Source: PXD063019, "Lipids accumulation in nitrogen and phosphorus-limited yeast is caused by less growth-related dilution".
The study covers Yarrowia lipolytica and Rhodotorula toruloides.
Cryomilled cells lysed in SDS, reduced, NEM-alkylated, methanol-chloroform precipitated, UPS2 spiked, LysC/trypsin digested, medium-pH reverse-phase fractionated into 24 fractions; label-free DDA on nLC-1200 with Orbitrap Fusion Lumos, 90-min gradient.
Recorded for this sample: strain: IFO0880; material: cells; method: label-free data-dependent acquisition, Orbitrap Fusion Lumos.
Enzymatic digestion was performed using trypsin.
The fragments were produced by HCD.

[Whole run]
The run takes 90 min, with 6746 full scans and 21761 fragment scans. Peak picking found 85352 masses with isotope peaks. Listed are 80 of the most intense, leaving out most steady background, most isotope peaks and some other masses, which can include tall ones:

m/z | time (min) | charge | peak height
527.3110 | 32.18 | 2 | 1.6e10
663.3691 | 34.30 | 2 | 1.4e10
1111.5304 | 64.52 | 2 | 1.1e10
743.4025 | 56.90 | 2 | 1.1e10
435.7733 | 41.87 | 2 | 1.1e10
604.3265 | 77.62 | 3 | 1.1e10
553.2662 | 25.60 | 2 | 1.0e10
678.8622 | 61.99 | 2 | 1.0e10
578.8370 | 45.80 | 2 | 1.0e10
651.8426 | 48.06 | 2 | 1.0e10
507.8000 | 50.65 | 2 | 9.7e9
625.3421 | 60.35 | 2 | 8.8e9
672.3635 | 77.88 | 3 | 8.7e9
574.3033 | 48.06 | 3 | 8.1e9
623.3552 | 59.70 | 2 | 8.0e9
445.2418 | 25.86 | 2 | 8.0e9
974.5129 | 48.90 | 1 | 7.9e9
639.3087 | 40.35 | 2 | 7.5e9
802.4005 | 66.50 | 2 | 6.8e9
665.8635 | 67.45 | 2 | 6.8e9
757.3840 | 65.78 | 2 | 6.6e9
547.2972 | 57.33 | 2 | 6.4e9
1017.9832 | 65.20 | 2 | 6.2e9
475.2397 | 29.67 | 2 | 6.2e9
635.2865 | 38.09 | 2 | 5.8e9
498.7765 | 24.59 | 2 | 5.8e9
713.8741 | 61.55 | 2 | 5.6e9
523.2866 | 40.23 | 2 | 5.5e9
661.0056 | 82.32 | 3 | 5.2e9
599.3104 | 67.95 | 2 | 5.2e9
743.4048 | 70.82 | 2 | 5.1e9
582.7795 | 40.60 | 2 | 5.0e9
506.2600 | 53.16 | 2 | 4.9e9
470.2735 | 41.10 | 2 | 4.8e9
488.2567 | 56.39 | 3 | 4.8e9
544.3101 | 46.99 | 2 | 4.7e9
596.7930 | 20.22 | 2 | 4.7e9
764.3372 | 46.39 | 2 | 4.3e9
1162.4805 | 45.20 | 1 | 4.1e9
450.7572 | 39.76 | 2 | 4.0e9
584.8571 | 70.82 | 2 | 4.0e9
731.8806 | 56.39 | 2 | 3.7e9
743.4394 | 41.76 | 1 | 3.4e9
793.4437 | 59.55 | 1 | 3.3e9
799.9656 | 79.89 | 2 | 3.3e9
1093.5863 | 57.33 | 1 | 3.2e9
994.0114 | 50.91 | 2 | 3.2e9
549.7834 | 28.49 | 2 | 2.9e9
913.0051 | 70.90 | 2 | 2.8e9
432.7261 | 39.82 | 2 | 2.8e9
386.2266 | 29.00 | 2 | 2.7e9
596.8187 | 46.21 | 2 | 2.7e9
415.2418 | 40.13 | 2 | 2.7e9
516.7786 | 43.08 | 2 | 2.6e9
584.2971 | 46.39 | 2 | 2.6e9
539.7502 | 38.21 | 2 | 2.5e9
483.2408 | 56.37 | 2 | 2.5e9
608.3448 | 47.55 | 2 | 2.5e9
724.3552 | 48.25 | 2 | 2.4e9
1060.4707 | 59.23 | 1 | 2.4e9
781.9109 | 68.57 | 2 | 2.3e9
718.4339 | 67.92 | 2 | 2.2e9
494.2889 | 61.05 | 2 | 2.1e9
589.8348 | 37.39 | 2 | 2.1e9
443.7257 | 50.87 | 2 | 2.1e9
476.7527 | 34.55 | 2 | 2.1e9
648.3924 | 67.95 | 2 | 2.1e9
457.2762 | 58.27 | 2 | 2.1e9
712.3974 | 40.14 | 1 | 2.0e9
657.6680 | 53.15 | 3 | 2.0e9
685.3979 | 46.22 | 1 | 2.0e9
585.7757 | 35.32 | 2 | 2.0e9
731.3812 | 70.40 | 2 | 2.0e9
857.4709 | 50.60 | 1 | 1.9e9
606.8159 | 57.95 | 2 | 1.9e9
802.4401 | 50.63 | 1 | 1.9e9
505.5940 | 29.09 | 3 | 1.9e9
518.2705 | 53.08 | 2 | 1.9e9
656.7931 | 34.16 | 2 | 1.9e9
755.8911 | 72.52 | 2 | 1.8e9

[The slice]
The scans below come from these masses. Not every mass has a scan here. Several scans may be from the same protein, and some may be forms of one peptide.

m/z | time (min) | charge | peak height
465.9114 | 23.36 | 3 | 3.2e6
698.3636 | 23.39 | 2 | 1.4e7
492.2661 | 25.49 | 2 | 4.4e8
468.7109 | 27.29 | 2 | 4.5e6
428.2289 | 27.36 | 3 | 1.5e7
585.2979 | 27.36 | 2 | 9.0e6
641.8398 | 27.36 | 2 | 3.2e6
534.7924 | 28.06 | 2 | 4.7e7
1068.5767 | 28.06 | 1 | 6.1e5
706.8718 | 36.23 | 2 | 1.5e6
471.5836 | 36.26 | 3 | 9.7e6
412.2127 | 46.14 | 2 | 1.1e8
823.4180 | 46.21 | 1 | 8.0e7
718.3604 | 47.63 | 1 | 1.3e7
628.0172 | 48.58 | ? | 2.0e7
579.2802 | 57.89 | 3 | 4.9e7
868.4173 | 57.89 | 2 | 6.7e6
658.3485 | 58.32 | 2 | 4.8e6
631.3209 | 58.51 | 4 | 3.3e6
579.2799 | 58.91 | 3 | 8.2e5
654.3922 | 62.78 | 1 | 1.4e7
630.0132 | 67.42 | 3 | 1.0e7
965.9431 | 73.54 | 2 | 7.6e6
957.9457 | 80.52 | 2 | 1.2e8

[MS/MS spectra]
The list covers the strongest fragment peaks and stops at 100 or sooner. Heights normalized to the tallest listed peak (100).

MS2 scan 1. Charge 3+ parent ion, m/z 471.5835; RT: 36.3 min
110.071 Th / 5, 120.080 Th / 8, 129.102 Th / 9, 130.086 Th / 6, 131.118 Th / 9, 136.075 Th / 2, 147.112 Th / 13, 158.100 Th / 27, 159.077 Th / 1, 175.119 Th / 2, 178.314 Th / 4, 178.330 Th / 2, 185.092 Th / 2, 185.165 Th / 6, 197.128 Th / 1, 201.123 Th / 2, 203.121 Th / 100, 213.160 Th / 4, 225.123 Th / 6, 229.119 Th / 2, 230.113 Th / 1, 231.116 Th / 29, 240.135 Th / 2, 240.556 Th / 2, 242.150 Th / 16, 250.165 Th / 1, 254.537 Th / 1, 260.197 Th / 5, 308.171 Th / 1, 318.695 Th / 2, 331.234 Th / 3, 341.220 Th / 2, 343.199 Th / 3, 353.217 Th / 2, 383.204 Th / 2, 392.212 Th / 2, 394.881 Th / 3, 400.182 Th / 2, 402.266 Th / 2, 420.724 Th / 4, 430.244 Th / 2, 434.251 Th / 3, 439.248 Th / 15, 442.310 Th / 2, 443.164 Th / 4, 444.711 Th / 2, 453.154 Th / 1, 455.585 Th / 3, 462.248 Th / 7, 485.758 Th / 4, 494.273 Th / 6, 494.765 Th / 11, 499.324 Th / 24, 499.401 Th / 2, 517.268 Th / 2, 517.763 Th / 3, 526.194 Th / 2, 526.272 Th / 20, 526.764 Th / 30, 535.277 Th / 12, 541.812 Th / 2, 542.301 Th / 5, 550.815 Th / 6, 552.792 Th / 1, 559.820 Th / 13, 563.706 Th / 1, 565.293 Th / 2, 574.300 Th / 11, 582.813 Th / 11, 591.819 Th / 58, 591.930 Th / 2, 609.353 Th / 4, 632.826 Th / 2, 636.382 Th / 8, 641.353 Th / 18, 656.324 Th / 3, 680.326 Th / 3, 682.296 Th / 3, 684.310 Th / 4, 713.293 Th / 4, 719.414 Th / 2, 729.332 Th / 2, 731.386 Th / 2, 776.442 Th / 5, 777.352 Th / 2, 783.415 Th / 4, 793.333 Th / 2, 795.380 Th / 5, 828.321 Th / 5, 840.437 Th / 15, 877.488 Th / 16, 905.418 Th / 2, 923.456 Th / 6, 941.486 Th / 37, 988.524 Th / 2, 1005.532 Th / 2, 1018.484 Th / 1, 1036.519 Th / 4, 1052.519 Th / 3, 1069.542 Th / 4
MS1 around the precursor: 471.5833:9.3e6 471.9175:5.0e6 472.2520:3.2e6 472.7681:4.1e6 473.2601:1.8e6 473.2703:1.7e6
Fragment annotation: 203.121 a2, 591.819 y11 2+, 941.486 y9, 526.764 y10-NH3 2+, 231.116 b2, 499.324 y5, 526.272 y10-H2O 2+, 641.353 y12 2+, 877.488 y9-CH4SO, 242.150 int. LQ, 840.437 y8, 559.820 y11-CH4SO 2+, 147.112 y1, 535.277 y10 2+, 582.813 y11-H2O 2+, 129.102 y1-H2O, 636.382 y6, 185.165 int. VL-CO, 130.086 y1-NH3, 260.197 y2, 110.071 imm. H, 776.442 y8-CH4SO, 213.160 int. VL, 1069.542 y10, 609.353 y12-CH4SO 2+, 420.724 y8 2+, 783.415 y7, 343.199 int. LQT, 1052.519 y10-NH3, 331.234 y3, 394.881 y11 3+, 402.266 y4, 392.212 y7 2+, 353.217 int. PAAL, 240.135 int. PAA, 318.695 y6 2+, 341.220 int. VLQ, 250.165 y5 2+, 230.113 int. QT, 159.077 int. TG
Match: MVLQTGM(ox)HPAALK
How sure: 99%
Alternatives: none
Source protein: Pyrroline-5-carboxylate reductase (AAT19DRAFT_13432, A0A2T0AEI1)

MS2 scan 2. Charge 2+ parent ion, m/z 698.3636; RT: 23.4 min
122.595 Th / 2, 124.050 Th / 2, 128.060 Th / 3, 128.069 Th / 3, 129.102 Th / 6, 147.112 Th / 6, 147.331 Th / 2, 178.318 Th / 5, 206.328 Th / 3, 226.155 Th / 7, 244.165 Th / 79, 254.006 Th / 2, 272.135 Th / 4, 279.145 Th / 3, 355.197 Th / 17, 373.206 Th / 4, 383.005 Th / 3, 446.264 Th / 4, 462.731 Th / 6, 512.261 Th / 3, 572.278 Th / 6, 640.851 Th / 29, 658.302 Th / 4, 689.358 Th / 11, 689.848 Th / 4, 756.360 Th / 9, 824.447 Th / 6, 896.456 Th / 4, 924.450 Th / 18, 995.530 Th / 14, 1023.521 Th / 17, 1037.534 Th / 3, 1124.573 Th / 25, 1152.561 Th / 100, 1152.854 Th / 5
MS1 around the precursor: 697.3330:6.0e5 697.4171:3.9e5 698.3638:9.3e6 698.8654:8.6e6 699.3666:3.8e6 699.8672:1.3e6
Fragment annotation: 1152.561 b11, 244.165 y2, 640.851 y12 2+, 1124.573 a11, 924.450 b9, 1023.521 b10, 355.197 y3-H2O, 995.530 a10, 689.358 p-H2O 2+, 756.360 b7, 226.155 y2-H2O, 824.447 y8, 572.278 b5, 462.731 b9 2+, 129.102 y1-H2O, 147.112 y1, 373.206 y3, 272.135 b2, 689.848 p-NH3 2+, 896.456 a9, 512.261 b10 2+
Match: DRQTAPSPAVEPK
How sure: 99%
Alternatives: none
Source protein: DNA ligase (FGENESH: predicted gene_15.148, A0A0K3CUP6)

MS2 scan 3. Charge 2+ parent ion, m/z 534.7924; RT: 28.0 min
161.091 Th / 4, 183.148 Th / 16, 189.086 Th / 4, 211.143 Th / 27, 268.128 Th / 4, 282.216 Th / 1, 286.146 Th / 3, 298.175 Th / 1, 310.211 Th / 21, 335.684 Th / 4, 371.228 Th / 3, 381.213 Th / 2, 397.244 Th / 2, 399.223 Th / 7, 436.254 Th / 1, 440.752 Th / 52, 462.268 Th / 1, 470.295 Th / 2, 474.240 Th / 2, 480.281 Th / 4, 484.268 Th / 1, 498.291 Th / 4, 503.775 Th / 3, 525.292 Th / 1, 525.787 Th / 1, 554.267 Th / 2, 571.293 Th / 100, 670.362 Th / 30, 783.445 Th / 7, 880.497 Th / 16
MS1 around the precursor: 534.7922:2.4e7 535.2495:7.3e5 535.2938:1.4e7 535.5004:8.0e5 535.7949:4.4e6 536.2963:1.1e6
Fragment annotation: 571.293 y5, 440.752 y8 2+, 670.362 y6, 211.143 int. PI, 310.211 int. PIV, 183.148 int. PI-CO, 880.497 y8, 783.445 y7, 399.223 b4, 268.128 b3-H2O, 161.091 a2, 335.684 y6 2+, 498.291 b5, 189.086 b2, 480.281 b5-H2O, 371.228 a4, 474.240 y4, 397.244 int. SPIV, 470.295 a5, 554.267 y5-NH3, 381.213 b4-H2O, 484.268 y9 2+, 298.175 int. SPI, 525.787 p-H2O 2+
Match: TSPIVPGQNR
How sure: 99%
Alternatives: none
Source protein: non-specific serine/threonine protein kinase (Rt10032_c03g1394, A0A511KAG9)

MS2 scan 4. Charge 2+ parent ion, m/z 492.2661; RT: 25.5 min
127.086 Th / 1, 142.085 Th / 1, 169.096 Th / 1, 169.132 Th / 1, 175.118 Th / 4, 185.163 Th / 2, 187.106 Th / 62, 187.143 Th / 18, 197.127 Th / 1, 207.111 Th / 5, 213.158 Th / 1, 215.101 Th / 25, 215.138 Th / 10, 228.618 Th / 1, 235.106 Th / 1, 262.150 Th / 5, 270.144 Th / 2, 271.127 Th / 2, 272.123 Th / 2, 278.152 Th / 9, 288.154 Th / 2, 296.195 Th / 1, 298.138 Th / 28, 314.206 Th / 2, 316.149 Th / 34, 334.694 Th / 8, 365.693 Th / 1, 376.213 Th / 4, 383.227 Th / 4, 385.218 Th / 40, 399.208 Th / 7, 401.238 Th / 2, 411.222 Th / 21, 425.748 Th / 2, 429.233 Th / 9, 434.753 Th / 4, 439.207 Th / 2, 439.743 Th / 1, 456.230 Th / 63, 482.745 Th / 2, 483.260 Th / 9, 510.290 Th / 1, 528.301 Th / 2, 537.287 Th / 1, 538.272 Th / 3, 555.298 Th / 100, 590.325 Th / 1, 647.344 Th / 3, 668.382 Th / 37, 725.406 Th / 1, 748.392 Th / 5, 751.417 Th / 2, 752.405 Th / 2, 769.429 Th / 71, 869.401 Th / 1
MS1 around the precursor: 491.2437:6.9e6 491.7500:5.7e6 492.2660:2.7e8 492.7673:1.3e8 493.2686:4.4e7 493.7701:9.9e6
Fragment annotation: 555.298 y5, 769.429 y7, 456.230 y4, 187.106 a2, 385.218 y7 2+, 668.382 y6, 316.149 b3, 298.138 b3-H2O, 215.101 b2, 411.222 b4-H2O, 187.143 int. TI-CO, 215.138 int. TI, 278.152 y5 2+, 483.260 p-H2O 2+, 429.233 b4, 334.694 y6 2+, 399.208 y3, 262.150 y2, 434.753 y8 2+, 376.213 y7-H2O 2+, 175.118 y1, 538.272 y5-NH3, 401.238 a4, 751.417 y7-H2O, 425.748 y8-H2O 2+, 528.301 b5, 288.154 a3, 752.405 y7-NH3, 185.163 int. IV-CO, 314.206 int. VTI, 439.207 y4-NH3, 537.287 y5-H2O, 228.618 y4 2+, 197.127 int. TI-H2O, 510.290 b5-H2O, 296.195 int. VTI-H2O, 213.158 int. IV
Match: DVTIVGHSR
How sure: 99%
Alternatives: none
Source protein: Pyruvate dehydrogenase E1 component subunit beta (RHTO0S_02e11936g, A0A061AJ92)

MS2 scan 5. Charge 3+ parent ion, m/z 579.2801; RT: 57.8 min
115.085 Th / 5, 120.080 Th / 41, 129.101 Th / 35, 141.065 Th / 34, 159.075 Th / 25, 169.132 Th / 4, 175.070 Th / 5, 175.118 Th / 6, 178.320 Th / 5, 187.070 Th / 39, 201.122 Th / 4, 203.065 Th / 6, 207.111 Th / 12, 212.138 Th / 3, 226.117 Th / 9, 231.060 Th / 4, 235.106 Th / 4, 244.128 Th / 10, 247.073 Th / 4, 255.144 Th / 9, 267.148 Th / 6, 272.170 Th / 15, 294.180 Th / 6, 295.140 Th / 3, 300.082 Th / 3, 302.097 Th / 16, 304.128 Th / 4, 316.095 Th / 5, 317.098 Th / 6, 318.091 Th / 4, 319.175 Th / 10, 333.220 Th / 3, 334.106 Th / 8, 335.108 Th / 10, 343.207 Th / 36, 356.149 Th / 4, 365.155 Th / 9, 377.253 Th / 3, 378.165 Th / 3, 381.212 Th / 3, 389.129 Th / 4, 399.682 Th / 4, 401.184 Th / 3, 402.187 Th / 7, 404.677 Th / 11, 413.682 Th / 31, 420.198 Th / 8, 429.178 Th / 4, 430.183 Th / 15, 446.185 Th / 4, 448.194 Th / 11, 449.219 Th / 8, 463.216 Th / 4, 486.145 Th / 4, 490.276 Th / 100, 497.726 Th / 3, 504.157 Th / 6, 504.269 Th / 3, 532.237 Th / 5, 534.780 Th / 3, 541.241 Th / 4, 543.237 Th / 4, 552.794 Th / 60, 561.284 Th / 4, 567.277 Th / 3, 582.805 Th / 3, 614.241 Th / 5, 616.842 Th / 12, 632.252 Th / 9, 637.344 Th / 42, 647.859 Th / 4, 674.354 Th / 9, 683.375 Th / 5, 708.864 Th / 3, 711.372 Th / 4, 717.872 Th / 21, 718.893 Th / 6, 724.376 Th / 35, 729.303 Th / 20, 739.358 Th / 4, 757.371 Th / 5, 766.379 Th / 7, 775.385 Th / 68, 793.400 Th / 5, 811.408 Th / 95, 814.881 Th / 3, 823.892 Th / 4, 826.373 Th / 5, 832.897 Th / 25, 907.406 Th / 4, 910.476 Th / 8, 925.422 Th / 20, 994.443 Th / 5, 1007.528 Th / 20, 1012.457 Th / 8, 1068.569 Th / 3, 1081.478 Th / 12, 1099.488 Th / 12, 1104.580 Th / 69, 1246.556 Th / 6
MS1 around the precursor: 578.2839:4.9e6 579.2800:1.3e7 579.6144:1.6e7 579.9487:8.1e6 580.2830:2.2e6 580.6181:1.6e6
Fragment annotation: 490.276 y4, 811.408 y7, 1104.580 y10, 775.385 y14 2+, 552.794 y10 2+, 637.344 y5, 120.080 imm. F, 187.070 b2, 343.207 y3, 724.376 y6, 413.682 b8 2+, 832.897 y15 2+, 159.075 a2, 717.872 y13 2+, 1007.528 y9, 729.303 b7, 925.422 b9, 302.097 b3, 272.170 y2, 1099.488 b11, 616.842 y11 2+, 1081.478 b11-H2O, 207.111 int. SF-CO, 404.677 b8-H2O 2+, 319.175 y5 2+, 244.128 int. DK, 255.144 y2-NH3, 632.252 b6, 365.155 b7 2+, 674.354 y12 2+, 910.476 y8, 1012.457 b10, 766.379 y14-H2O 2+, 175.118 y1, 504.157 b5, 294.180 int. PPV, 203.065 int. DS, 1246.556 b12, 614.241 b6-H2O, 793.400 y7-H2O, 175.070 int. SS, 994.443 b10-H2O, 356.149 b7-H2O 2+, 318.091 int. DDS, 231.060 int. DD, 235.106 int. SF, 389.129 b4, 823.892 y15-H2O 2+, 486.145 b5-H2O, 446.185 int. DSDK, 541.241 b11-H2O 2+, 463.216 b9 2+, 907.406 b9-H2O, 708.864 y13-H2O 2+, 381.212 int. PPVS, 504.269 y9 2+, 497.726 b10-H2O 2+, 300.082 int. DDS-H2O
Match: ADDSDKPPVSSFFAPR
How sure: 99%
Alternatives: none
Source protein: DNA ligase (FGENESH: predicted gene_15.148, A0A0K3CUP6)

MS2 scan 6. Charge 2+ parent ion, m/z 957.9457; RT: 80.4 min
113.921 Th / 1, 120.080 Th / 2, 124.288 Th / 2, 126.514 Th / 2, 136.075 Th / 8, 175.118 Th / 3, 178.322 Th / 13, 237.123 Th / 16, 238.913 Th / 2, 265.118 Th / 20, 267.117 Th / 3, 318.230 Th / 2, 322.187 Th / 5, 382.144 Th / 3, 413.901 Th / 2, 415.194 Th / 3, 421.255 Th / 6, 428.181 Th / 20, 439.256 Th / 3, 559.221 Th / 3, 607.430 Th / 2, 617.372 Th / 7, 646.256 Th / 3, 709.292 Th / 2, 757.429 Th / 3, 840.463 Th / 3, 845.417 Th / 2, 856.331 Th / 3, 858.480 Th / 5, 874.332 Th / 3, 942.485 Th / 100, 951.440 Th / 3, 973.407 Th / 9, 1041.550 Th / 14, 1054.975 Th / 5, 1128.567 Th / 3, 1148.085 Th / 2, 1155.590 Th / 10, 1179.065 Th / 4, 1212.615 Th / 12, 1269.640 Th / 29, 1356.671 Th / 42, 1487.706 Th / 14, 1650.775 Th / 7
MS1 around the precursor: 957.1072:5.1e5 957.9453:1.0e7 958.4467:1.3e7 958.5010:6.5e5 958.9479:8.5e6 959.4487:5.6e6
Fragment annotation: 942.485 y7, 1356.671 y12, 1269.640 y11, 428.181 b3, 265.118 b2, 237.123 a2, 1487.706 y13, 1041.550 y8, 1212.615 y10, 1155.590 y9, 973.407 b9, 136.075 imm. Y, 617.372 y5, 1650.775 y14, 421.255 y3, 322.187 y2, 856.331 b8-H2O, 646.256 b5, 175.118 y1, 559.221 b4, 382.144 int. YMS, 874.332 b8, 120.080 imm. F
Match: TYYMSGGNVPC(nem)PVVFR
How sure: 99%
Alternatives: none
Source protein: Pyruvate dehydrogenase E1 component subunit beta (RHTO0S_02e11936g, A0A061AJ92)

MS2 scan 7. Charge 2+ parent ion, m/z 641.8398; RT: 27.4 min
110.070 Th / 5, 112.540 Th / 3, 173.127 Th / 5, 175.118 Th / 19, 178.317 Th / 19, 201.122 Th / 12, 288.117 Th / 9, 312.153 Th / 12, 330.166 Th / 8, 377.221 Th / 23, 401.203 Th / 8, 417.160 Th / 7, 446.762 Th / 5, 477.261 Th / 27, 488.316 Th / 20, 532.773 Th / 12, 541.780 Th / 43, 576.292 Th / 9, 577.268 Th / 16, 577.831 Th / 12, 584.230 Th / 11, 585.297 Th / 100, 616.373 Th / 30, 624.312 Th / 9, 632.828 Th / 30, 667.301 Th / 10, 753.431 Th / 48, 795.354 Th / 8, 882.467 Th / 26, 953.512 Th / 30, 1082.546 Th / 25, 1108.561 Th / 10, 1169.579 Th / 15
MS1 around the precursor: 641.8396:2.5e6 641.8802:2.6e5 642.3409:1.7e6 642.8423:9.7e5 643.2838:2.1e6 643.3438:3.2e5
Fragment annotation: 585.297 y10 2+, 753.431 y6, 541.780 y9 2+, 632.828 p-H2O 2+, 616.373 y5, 953.512 y8, 477.261 y8 2+, 882.467 y7, 1082.546 y9, 377.221 y6 2+, 488.316 y4, 175.118 y1, 1169.579 y10, 312.153 b3-H2O, 532.773 y9-H2O 2+, 201.122 b2, 1108.561 b10, 667.301 b6, 576.292 y10-H2O 2+, 288.117 int. SEA, 330.166 b3, 401.203 b4, 795.354 b7, 417.160 int. SEAE, 110.070 imm. H, 173.127 a2
Match: ISEAEHQSIIR
How sure: 99%
Alternatives: none
Source protein: dihydroxy-acid dehydratase (AAT19DRAFT_14626, A0A2T0A8E1)

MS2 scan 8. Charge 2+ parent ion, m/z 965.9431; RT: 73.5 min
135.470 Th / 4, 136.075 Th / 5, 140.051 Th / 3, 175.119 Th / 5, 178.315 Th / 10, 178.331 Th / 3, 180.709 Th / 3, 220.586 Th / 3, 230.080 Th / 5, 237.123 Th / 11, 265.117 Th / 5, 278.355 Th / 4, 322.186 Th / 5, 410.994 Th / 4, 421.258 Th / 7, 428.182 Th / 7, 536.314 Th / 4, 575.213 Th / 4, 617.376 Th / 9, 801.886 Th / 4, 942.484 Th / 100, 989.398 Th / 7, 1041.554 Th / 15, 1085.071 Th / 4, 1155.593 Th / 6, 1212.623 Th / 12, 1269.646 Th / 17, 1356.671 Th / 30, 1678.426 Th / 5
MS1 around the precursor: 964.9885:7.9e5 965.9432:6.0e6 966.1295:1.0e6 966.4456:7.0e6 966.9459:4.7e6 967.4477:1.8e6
Against scan 6, this peptide measures about 15.99 Da heavier. Recurring here: scan 6's y3, y5, y7, y8, y9, y10, y11 and y12. Moved by the same mass: scan 6's b4 to 575.213, b9 to 989.398.
Fragment annotation: 942.484 y7, 1356.671 y12, 1269.646 y11, 1041.554 y8, 1212.623 y10, 237.123 a2, 617.376 y5, 989.398 b9, 421.258 y3, 428.182 b3, 1155.593 y9, 265.117 b2, 175.119 y1, 322.186 y2, 136.075 imm. Y, 575.213 b4
Match: TYYM(ox)SGGNVPC(nem)PVVFR
How sure: 99%
Alternatives: none
Source protein: Pyruvate dehydrogenase E1 component subunit beta (RHTO0S_02e11936g, A0A061AJ92)

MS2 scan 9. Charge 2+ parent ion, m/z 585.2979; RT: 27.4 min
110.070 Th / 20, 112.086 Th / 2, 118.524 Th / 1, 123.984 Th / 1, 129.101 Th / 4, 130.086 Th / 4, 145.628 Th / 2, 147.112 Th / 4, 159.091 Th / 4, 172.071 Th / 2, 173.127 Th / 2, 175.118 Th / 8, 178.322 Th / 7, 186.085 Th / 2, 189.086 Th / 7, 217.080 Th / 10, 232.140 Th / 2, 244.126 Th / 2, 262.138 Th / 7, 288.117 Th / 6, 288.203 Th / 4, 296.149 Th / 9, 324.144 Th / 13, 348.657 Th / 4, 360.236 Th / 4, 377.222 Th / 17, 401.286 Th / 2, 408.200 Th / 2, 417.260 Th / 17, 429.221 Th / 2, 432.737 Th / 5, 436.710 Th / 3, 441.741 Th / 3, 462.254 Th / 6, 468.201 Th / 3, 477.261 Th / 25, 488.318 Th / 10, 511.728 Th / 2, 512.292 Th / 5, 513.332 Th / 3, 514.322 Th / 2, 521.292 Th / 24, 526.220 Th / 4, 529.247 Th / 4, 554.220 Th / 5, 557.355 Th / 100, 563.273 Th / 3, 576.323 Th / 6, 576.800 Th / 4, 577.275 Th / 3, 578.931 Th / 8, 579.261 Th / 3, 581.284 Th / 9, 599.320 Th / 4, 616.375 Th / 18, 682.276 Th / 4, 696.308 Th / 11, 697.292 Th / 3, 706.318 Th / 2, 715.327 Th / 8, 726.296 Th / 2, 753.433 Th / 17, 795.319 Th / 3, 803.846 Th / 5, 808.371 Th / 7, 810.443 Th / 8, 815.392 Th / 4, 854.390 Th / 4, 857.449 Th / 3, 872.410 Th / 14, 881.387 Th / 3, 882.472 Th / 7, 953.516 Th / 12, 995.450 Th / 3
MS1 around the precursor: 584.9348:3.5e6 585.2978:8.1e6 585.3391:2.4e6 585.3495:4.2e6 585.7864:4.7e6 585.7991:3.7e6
Relative to scan 7, the neutral mass is about 113.08 Da lighter. The two peak together, so the shorter may have broken off the longer in the ion source. The peaks in common include that scan's y1, y4, y5, y6, y6 2+, y7, y8 and y8 2+. Moved by the same mass: that scan's b3 to 217.080 (b2 here), b4 to 288.117 (b3 here), b6 to 554.220 (b5 here), b7 to 682.276 (b6 here).
Fragment annotation: 477.261 y8 2+, 110.070 imm. H, 616.375 y5, 753.433 y6, 377.222 y6 2+, 953.516 y8, 488.318 y4, 217.080 b2, 175.118 y1, 882.472 y7, 189.086 a2, 288.117 b3, 554.220 b5, 432.737 y7-H2O 2+, 526.220 a5, 288.203 y2, 682.276 b6, 441.741 y7 2+, 401.286 y3, 112.086 imm. R-NH3
Match: SEAEHQSIIR
How sure: 99%
Alternatives: none
Source protein: dihydroxy-acid dehydratase (AAT19DRAFT_14626, A0A2T0A8E1)

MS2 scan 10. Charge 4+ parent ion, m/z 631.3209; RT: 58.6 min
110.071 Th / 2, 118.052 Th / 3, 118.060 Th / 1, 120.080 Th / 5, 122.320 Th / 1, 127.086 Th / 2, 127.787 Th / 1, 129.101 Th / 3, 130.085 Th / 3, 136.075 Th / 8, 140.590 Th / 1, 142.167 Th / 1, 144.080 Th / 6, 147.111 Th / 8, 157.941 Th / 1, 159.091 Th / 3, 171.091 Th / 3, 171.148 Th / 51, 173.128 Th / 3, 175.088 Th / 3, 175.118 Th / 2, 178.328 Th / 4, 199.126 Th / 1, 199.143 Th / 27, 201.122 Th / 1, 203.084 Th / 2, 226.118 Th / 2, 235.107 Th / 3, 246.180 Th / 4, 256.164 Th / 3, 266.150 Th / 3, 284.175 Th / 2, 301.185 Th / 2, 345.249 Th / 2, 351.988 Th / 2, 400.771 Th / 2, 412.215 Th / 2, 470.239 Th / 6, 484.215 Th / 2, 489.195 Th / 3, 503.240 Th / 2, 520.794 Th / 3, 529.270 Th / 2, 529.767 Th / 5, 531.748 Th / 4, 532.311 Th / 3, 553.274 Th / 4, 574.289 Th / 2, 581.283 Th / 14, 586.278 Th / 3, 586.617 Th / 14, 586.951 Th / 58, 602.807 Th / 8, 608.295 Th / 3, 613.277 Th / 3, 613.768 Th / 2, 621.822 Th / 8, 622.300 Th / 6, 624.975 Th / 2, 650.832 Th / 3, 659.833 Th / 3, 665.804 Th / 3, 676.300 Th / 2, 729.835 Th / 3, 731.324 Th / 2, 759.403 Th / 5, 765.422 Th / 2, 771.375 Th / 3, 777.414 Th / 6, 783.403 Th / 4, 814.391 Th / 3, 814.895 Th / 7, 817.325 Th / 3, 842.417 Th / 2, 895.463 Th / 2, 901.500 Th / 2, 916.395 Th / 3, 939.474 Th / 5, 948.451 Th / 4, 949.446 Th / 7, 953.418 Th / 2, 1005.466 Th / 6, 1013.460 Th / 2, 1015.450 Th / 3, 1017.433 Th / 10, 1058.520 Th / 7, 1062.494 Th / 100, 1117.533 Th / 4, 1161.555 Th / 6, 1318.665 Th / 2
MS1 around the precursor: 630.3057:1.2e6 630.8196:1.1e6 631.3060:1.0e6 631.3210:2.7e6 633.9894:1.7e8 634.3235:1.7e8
Fragment annotation: 602.807 y12 2+, 147.111 y1, 470.239 y9 2+, 939.474 y9, 120.080 imm. F, 783.403 b8, 553.274 y5, 650.832 b13-H2O 2+, 129.101 y1-H2O, 659.833 b13 2+, 771.375 y7, 130.085 y1-NH3, 1318.665 b13, 284.175 y2, 842.417 y8, 110.071 imm. H
Match: SPSSPVIDHTPSIPPAPAAFPGDHK
How sure: 90%
Alternatives: none
Source protein: Amino acid permease/ SLC12A domain-containing protein (AAT19DRAFT_12758, A0A2T0ACK6)

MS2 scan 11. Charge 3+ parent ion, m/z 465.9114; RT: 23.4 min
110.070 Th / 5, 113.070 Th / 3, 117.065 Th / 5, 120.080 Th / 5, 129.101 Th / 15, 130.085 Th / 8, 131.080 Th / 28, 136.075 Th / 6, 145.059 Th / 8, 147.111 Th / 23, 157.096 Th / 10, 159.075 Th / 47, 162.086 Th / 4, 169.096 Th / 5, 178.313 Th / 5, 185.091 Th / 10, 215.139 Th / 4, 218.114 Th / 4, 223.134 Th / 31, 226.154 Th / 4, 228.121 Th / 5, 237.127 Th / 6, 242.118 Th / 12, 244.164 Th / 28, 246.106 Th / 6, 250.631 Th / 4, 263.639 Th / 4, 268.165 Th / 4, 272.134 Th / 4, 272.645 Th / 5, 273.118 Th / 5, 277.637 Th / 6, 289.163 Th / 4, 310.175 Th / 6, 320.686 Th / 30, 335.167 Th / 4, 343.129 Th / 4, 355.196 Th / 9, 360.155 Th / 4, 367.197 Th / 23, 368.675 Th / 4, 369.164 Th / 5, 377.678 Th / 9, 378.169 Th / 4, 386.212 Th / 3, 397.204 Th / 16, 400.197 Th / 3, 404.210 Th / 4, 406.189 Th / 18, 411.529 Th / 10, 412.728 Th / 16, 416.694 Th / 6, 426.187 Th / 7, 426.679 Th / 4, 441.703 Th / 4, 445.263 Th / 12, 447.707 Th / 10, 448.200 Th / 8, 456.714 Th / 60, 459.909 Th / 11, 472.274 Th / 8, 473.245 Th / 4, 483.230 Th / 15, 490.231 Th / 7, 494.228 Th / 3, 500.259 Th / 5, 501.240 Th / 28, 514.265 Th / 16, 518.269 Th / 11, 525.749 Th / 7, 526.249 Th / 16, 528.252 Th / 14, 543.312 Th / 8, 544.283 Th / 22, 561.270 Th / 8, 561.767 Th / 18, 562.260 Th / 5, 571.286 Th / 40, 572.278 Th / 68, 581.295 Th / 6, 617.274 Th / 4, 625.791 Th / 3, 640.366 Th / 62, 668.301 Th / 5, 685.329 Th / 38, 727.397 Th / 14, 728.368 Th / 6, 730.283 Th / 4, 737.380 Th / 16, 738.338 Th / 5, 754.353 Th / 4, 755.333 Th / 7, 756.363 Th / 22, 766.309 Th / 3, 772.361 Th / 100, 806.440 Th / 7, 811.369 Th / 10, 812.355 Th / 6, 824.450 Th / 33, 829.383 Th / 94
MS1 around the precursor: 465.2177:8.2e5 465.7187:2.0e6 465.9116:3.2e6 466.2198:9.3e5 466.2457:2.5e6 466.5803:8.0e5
Same neutral mass as scan 2, at another charge and at about the same time. The peaks in common include that scan's b2, b5, b7, y1, y2 and y8.
Fragment annotation: 572.278 b5, 640.366 y6, 824.450 y8, 320.686 y6 2+, 244.164 y2, 501.240 b4, 147.111 y1, 756.363 b7, 544.283 a5, 397.204 int. PAVE, 412.728 y8 2+, 483.230 b4-H2O, 129.101 y1-H2O, 727.397 y7, 242.118 b4-H2O 2+, 459.909 p-H2O 3+, 355.196 y3-H2O, 543.312 y5, 130.085 y1-NH3, 472.274 y4, 806.440 y8-H2O, 581.295 int. PSPAVE, 277.637 b5-H2O 2+, 728.368 a7, 272.134 b2, 335.167 b6 2+, 226.154 y2-H2O, 268.165 int. PAV, 473.245 a4, 386.212 int. RQT, 400.197 b3
Match: DRQTAPSPAVEPK
How sure: 99%
Alternatives: none
Source protein: DNA ligase (FGENESH: predicted gene_15.148, A0A0K3CUP6)

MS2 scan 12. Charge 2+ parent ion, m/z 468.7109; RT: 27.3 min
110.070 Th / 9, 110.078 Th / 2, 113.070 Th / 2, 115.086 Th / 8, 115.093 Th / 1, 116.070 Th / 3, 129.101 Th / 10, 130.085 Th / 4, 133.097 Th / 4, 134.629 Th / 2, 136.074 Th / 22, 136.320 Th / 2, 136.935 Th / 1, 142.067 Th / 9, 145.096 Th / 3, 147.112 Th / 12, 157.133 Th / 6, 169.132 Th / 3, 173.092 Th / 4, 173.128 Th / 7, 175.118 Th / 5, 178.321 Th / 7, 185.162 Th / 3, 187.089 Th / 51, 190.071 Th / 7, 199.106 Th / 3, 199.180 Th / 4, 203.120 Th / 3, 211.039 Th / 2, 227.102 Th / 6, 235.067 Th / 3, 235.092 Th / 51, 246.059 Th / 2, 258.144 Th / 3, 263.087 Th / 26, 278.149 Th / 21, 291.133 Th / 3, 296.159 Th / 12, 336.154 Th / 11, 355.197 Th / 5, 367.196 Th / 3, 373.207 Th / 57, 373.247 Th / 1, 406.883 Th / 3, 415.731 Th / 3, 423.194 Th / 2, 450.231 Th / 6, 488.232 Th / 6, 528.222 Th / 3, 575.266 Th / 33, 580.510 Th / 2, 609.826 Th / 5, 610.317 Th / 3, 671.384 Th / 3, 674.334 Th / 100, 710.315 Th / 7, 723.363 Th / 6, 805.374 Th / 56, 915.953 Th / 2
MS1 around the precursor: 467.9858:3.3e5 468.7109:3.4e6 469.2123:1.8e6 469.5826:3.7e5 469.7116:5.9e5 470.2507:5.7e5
Fragment annotation: 674.334 y6, 373.207 y3, 805.374 y7, 235.092 a2, 575.266 y5, 263.087 b2, 147.112 y1, 129.101 y1-H2O, 488.232 y4, 227.102 int. PE, 355.197 y3-H2O, 130.085 y1-NH3, 199.106 int. PE-CO, 258.144 y2-H2O
Match: MMVSDPEK
How sure: 99%
Alternatives: none
Source protein: Ribulose-phosphate 3-epimerase (FGENESH: predicted gene_8.496, A0A0K3CK46)

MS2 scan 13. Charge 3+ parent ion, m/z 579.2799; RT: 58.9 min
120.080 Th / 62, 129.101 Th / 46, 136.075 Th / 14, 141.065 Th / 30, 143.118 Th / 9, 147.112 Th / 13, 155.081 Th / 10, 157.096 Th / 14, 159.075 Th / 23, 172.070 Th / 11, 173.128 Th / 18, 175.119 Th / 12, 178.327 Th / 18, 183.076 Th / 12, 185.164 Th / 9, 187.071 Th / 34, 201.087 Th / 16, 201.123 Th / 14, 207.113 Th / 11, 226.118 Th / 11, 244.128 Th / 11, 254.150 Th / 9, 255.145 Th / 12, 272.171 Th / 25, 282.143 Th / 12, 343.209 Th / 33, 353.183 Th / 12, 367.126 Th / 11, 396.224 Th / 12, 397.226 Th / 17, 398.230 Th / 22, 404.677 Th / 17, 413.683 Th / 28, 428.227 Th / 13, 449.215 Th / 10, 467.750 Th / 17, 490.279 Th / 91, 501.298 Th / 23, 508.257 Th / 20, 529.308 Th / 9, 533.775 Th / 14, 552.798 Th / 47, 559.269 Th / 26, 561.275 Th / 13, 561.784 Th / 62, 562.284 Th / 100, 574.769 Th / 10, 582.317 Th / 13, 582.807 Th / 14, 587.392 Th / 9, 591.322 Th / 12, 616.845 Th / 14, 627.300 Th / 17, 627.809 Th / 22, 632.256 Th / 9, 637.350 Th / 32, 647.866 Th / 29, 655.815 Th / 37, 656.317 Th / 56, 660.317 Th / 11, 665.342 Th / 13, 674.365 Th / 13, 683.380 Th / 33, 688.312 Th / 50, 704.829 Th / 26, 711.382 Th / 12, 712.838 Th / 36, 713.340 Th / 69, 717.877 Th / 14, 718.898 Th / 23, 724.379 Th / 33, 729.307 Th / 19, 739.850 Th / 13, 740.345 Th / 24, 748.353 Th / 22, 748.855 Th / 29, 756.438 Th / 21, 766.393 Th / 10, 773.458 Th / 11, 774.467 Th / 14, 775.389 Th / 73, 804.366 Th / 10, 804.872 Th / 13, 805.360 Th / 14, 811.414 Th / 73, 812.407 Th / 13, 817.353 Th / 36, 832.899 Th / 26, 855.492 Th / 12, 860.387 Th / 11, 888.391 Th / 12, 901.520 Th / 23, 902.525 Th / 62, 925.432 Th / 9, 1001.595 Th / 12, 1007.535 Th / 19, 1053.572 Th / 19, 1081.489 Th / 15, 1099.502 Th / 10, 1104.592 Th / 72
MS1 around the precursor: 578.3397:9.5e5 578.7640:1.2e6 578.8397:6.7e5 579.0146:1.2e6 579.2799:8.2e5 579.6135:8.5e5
The same precursor as scan 5. Recurring here: scan 5's y9, y10, y10 2+, y11 2+, y12 2+, y13 2+, y14 2+ and y15 2+.
Fragment annotation: 490.279 y4, 775.389 y14 2+, 811.414 y7, 1104.592 y10, 120.080 imm. F, 688.312 b13-H2O 2+, 552.798 y10 2+, 187.071 b2, 724.379 y6, 343.209 y3, 637.350 y5, 413.683 b8 2+, 832.899 y15 2+, 272.171 y2, 159.075 a2, 729.307 b7, 1007.535 y9, 404.677 b8-H2O 2+, 1081.489 b11-H2O, 616.845 y11 2+, 717.877 y13 2+, 674.365 y12 2+, 175.119 y1, 255.145 y2-NH3, 1099.502 b11, 766.393 y14-H2O 2+, 632.256 b6, 925.432 b9
Match: ADDSDKPPVSSFFAPR
How sure: 99%
Alternatives: none
Source protein: DNA ligase (FGENESH: predicted gene_15.148, A0A0K3CUP6)

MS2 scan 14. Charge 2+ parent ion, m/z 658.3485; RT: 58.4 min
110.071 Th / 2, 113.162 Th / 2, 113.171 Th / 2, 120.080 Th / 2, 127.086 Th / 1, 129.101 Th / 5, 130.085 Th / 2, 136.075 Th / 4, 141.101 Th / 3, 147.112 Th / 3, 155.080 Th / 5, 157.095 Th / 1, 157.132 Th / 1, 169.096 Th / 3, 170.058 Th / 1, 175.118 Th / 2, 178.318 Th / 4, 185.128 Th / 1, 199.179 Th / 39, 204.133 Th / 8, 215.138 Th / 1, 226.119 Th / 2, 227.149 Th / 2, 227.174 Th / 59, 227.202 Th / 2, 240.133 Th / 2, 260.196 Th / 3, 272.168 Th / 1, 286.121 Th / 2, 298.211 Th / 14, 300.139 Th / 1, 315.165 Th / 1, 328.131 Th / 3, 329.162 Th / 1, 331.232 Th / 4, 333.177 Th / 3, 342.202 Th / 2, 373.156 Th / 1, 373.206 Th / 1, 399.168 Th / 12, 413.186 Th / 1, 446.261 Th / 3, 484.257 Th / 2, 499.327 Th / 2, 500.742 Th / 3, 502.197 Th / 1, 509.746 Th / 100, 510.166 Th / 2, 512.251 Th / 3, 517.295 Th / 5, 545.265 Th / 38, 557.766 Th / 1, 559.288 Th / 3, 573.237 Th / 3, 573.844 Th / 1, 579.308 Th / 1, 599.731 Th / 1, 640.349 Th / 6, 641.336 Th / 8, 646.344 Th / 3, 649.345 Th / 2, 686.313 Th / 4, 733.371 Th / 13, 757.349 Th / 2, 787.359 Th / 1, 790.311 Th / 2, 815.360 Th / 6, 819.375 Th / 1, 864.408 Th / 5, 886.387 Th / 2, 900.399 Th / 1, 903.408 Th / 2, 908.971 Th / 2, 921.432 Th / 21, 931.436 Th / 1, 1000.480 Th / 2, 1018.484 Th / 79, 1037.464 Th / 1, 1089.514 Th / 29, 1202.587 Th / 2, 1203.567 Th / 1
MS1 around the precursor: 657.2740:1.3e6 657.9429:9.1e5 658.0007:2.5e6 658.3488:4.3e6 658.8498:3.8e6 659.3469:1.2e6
Fragment annotation: 509.746 y10 2+, 1018.484 y10, 227.174 b2, 199.179 a2, 545.265 y11 2+, 1089.514 y11, 921.432 y9, 298.211 b3, 733.371 y7, 204.133 y2, 155.080 int. PG, 864.408 y8, 517.295 y5, 129.101 y1-H2O, 333.177 y3, 500.742 y10-H2O 2+, 141.101 int. AP-CO, 169.096 int. AP, 147.112 y1, 446.261 y4, 646.344 y6, 1000.480 y10-H2O, 130.085 y1-NH3, 286.121 int. PGM, 649.345 p-H2O 2+, 226.119 int. APG, 903.408 y9-H2O, 315.165 y3-H2O, 157.132 int. LA-CO, 502.197 int. PGMSE, 185.128 int. LA, 127.086 int. PG-CO
Match: LLAPGMSEALEGK
How sure: 99%
Alternatives: none
Source protein: Pyrroline-5-carboxylate reductase (AAT19DRAFT_13432, A0A2T0AEI1)

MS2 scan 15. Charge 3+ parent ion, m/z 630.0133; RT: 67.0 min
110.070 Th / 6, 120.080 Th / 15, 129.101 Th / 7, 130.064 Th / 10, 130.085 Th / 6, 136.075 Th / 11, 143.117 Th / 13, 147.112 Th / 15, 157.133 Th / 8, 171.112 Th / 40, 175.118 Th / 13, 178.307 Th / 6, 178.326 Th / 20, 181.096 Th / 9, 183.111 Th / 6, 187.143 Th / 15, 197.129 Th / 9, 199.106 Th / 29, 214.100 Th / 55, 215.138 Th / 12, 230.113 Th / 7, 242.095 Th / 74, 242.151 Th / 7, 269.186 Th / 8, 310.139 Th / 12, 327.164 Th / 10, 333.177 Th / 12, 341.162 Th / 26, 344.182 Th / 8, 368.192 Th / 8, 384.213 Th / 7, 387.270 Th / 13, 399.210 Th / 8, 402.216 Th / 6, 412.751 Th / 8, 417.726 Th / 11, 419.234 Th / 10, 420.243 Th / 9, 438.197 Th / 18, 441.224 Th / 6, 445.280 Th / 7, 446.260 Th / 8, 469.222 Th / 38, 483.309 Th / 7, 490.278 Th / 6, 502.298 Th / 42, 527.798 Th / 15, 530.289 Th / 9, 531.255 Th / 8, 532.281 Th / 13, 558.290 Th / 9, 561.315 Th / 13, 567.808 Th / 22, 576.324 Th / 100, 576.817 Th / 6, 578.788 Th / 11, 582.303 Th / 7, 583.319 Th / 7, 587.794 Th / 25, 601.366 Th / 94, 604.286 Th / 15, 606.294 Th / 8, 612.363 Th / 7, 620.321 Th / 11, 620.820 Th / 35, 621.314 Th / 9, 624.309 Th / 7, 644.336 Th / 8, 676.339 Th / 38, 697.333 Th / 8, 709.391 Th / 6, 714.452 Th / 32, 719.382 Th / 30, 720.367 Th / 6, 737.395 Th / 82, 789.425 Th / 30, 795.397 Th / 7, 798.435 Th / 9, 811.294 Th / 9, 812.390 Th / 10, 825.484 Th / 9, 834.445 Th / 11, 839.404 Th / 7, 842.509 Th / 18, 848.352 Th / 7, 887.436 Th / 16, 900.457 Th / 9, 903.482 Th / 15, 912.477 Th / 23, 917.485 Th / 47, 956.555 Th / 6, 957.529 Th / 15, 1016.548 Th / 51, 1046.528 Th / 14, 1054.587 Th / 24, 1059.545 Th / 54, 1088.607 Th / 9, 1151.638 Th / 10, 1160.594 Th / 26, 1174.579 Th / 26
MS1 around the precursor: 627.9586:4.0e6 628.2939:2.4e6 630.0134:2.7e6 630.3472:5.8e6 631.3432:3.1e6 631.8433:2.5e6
Fragment annotation: 576.324 y10 2+, 601.366 y5, 737.395 b7, 502.298 y4, 171.112 b2, 714.452 y6, 719.382 b7-H2O, 1174.579 b11, 587.794 b11 2+, 1054.587 y9, 567.808 y10-NH3 2+, 842.509 y7, 438.197 int. PPDQ, 957.529 y8, 187.143 int. TL-CO, 527.798 y9 2+, 1046.528 b10, 175.118 y1, 387.270 y3, 143.117 a2, 215.138 int. TL, 310.139 int. PPD, 834.445 b8, 417.726 b8 2+, 578.788 b11-H2O 2+, 1151.638 y10, 825.484 y7-NH3, 197.129 int. TL-H2O, 644.336 b12 2+, 368.192 b4-H2O, 606.294 b6-H2O, 412.751 y7-H2O 2+, 242.151 int. QL, 624.309 b6, 110.070 imm. H, 720.367 b7-NH3
Match: VANTHTLPPDQLVDLVR
How sure: 99%
Alternatives: none
Source protein: Fms-interacting protein-domain containing protein (FGENESH: predicted gene_8.188, A0A0K3CIK1)

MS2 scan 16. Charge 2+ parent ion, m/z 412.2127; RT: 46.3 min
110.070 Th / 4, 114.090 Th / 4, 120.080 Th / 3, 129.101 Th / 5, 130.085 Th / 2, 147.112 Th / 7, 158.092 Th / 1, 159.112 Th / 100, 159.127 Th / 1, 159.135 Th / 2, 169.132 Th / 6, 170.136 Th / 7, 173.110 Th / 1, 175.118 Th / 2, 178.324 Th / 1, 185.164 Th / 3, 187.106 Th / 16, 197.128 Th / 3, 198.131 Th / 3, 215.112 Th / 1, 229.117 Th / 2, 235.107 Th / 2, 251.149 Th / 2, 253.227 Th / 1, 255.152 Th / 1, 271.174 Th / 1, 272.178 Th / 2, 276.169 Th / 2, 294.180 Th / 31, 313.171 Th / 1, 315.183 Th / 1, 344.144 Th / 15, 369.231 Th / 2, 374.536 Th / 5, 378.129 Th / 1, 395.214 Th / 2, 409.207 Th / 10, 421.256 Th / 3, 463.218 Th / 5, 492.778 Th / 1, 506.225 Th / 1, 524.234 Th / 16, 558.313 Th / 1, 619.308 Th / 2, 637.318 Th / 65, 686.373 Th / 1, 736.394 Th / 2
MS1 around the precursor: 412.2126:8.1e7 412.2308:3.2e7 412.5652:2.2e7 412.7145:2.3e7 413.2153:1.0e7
Fragment annotation: 159.112 a2, 637.318 y5, 294.180 y2, 524.234 y4, 187.106 b2, 344.144 int. IDD, 409.207 y3, 147.112 y1, 129.101 y1-H2O, 120.080 imm. F, 276.169 y2-H2O, 619.308 y5-H2O, 130.085 y1-NH3, 229.117 int. ID, 736.394 y6, 378.129 int. DDF, 506.225 y4-H2O
Match: SVIDDFK
How sure: 98%
Alternatives: none
Source protein: Ribulose-phosphate 3-epimerase (FGENESH: predicted gene_8.496, A0A0K3CK46)

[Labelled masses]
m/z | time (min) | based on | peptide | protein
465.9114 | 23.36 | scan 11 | DRQTAPSPAVEPK | DNA ligase (A0A0K3CUP6)
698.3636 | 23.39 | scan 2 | DRQTAPSPAVEPK | DNA ligase (A0A0K3CUP6)
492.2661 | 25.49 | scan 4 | DVTIVGHSR | Pyruvate dehydrogenase E1 component subunit beta (A0A061AJ92)
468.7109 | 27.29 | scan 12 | MMVSDPEK | Ribulose-phosphate 3-epimerase (A0A0K3CK46)
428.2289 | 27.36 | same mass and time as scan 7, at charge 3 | ISEAEHQSIIR | dihydroxy-acid dehydratase (A0A2T0A8E1)
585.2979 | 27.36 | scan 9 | SEAEHQSIIR | dihydroxy-acid dehydratase (A0A2T0A8E1)
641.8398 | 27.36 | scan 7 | ISEAEHQSIIR | dihydroxy-acid dehydratase (A0A2T0A8E1)
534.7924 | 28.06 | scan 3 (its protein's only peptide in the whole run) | TSPIVPGQNR | non-specific serine/threonine protein kinase (A0A511KAG9) (rests on one peptide)
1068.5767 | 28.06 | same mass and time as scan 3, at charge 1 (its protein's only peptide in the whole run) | TSPIVPGQNR | non-specific serine/threonine protein kinase (A0A511KAG9) (rests on one peptide)
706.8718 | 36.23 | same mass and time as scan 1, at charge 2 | MVLQTGM(ox)HPAALK | Pyrroline-5-carboxylate reductase (A0A2T0AEI1)
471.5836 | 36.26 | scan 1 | MVLQTGM(ox)HPAALK | Pyrroline-5-carboxylate reductase (A0A2T0AEI1)
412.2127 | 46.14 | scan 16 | SVIDDFK | Ribulose-phosphate 3-epimerase (A0A0K3CK46)
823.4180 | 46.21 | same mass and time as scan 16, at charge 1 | SVIDDFK | Ribulose-phosphate 3-epimerase (A0A0K3CK46)
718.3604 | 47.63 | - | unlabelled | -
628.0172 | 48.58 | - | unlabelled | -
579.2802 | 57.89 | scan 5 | ADDSDKPPVSSFFAPR | DNA ligase (A0A0K3CUP6)
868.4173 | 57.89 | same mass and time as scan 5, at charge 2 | ADDSDKPPVSSFFAPR | DNA ligase (A0A0K3CUP6)
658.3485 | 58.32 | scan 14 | LLAPGMSEALEGK | Pyrroline-5-carboxylate reductase (A0A2T0AEI1)
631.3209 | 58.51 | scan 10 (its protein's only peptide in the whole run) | SPSSPVIDHTPSIPPAPAAFPGDHK | Amino acid permease/ SLC12A domain-containing protein (A0A2T0ACK6) (rests on one peptide)
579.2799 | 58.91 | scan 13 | ADDSDKPPVSSFFAPR | DNA ligase (A0A0K3CUP6)
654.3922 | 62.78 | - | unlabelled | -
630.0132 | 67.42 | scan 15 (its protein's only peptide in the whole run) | VANTHTLPPDQLVDLVR | Fms-interacting protein-domain containing protein (A0A0K3CIK1) (rests on one peptide)
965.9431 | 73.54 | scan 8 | TYYM(ox)SGGNVPC(nem)PVVFR | Pyruvate dehydrogenase E1 component subunit beta (A0A061AJ92)
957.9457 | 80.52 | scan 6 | TYYMSGGNVPC(nem)PVVFR | Pyruvate dehydrogenase E1 component subunit beta (A0A061AJ92)

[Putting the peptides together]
- Scans 1 and 14: 2 peptides of Pyrroline-5-carboxylate reductase (AAT19DRAFT_13432, A0A2T0AEI1). These scans cover residues 141-153 and 279-291 of its 334 residues.
- Scans 2, 5, 11 and 13: 2 peptides of DNA ligase (FGENESH: predicted gene_15.148, A0A0K3CUP6). These scans cover residues 43-55 and 149-164 of its 872 residues.
- Scans 4, 6 and 8: 2 peptides of Pyruvate dehydrogenase E1 component subunit beta (RHTO0S_02e11936g, A0A061AJ92). These scans cover residues 173-188 and 279-287 of its 404 residues.
- Scans 7 and 9: 2 peptides of dihydroxy-acid dehydratase (AAT19DRAFT_14626, A0A2T0A8E1). These scans cover residues 203-213 of its 585 residues.
- Scans 12 and 16: 2 peptides of Ribulose-phosphate 3-epimerase (FGENESH: predicted gene_8.496, A0A0K3CK46). These scans cover residues 73-80 and 214-220 of its 239 residues.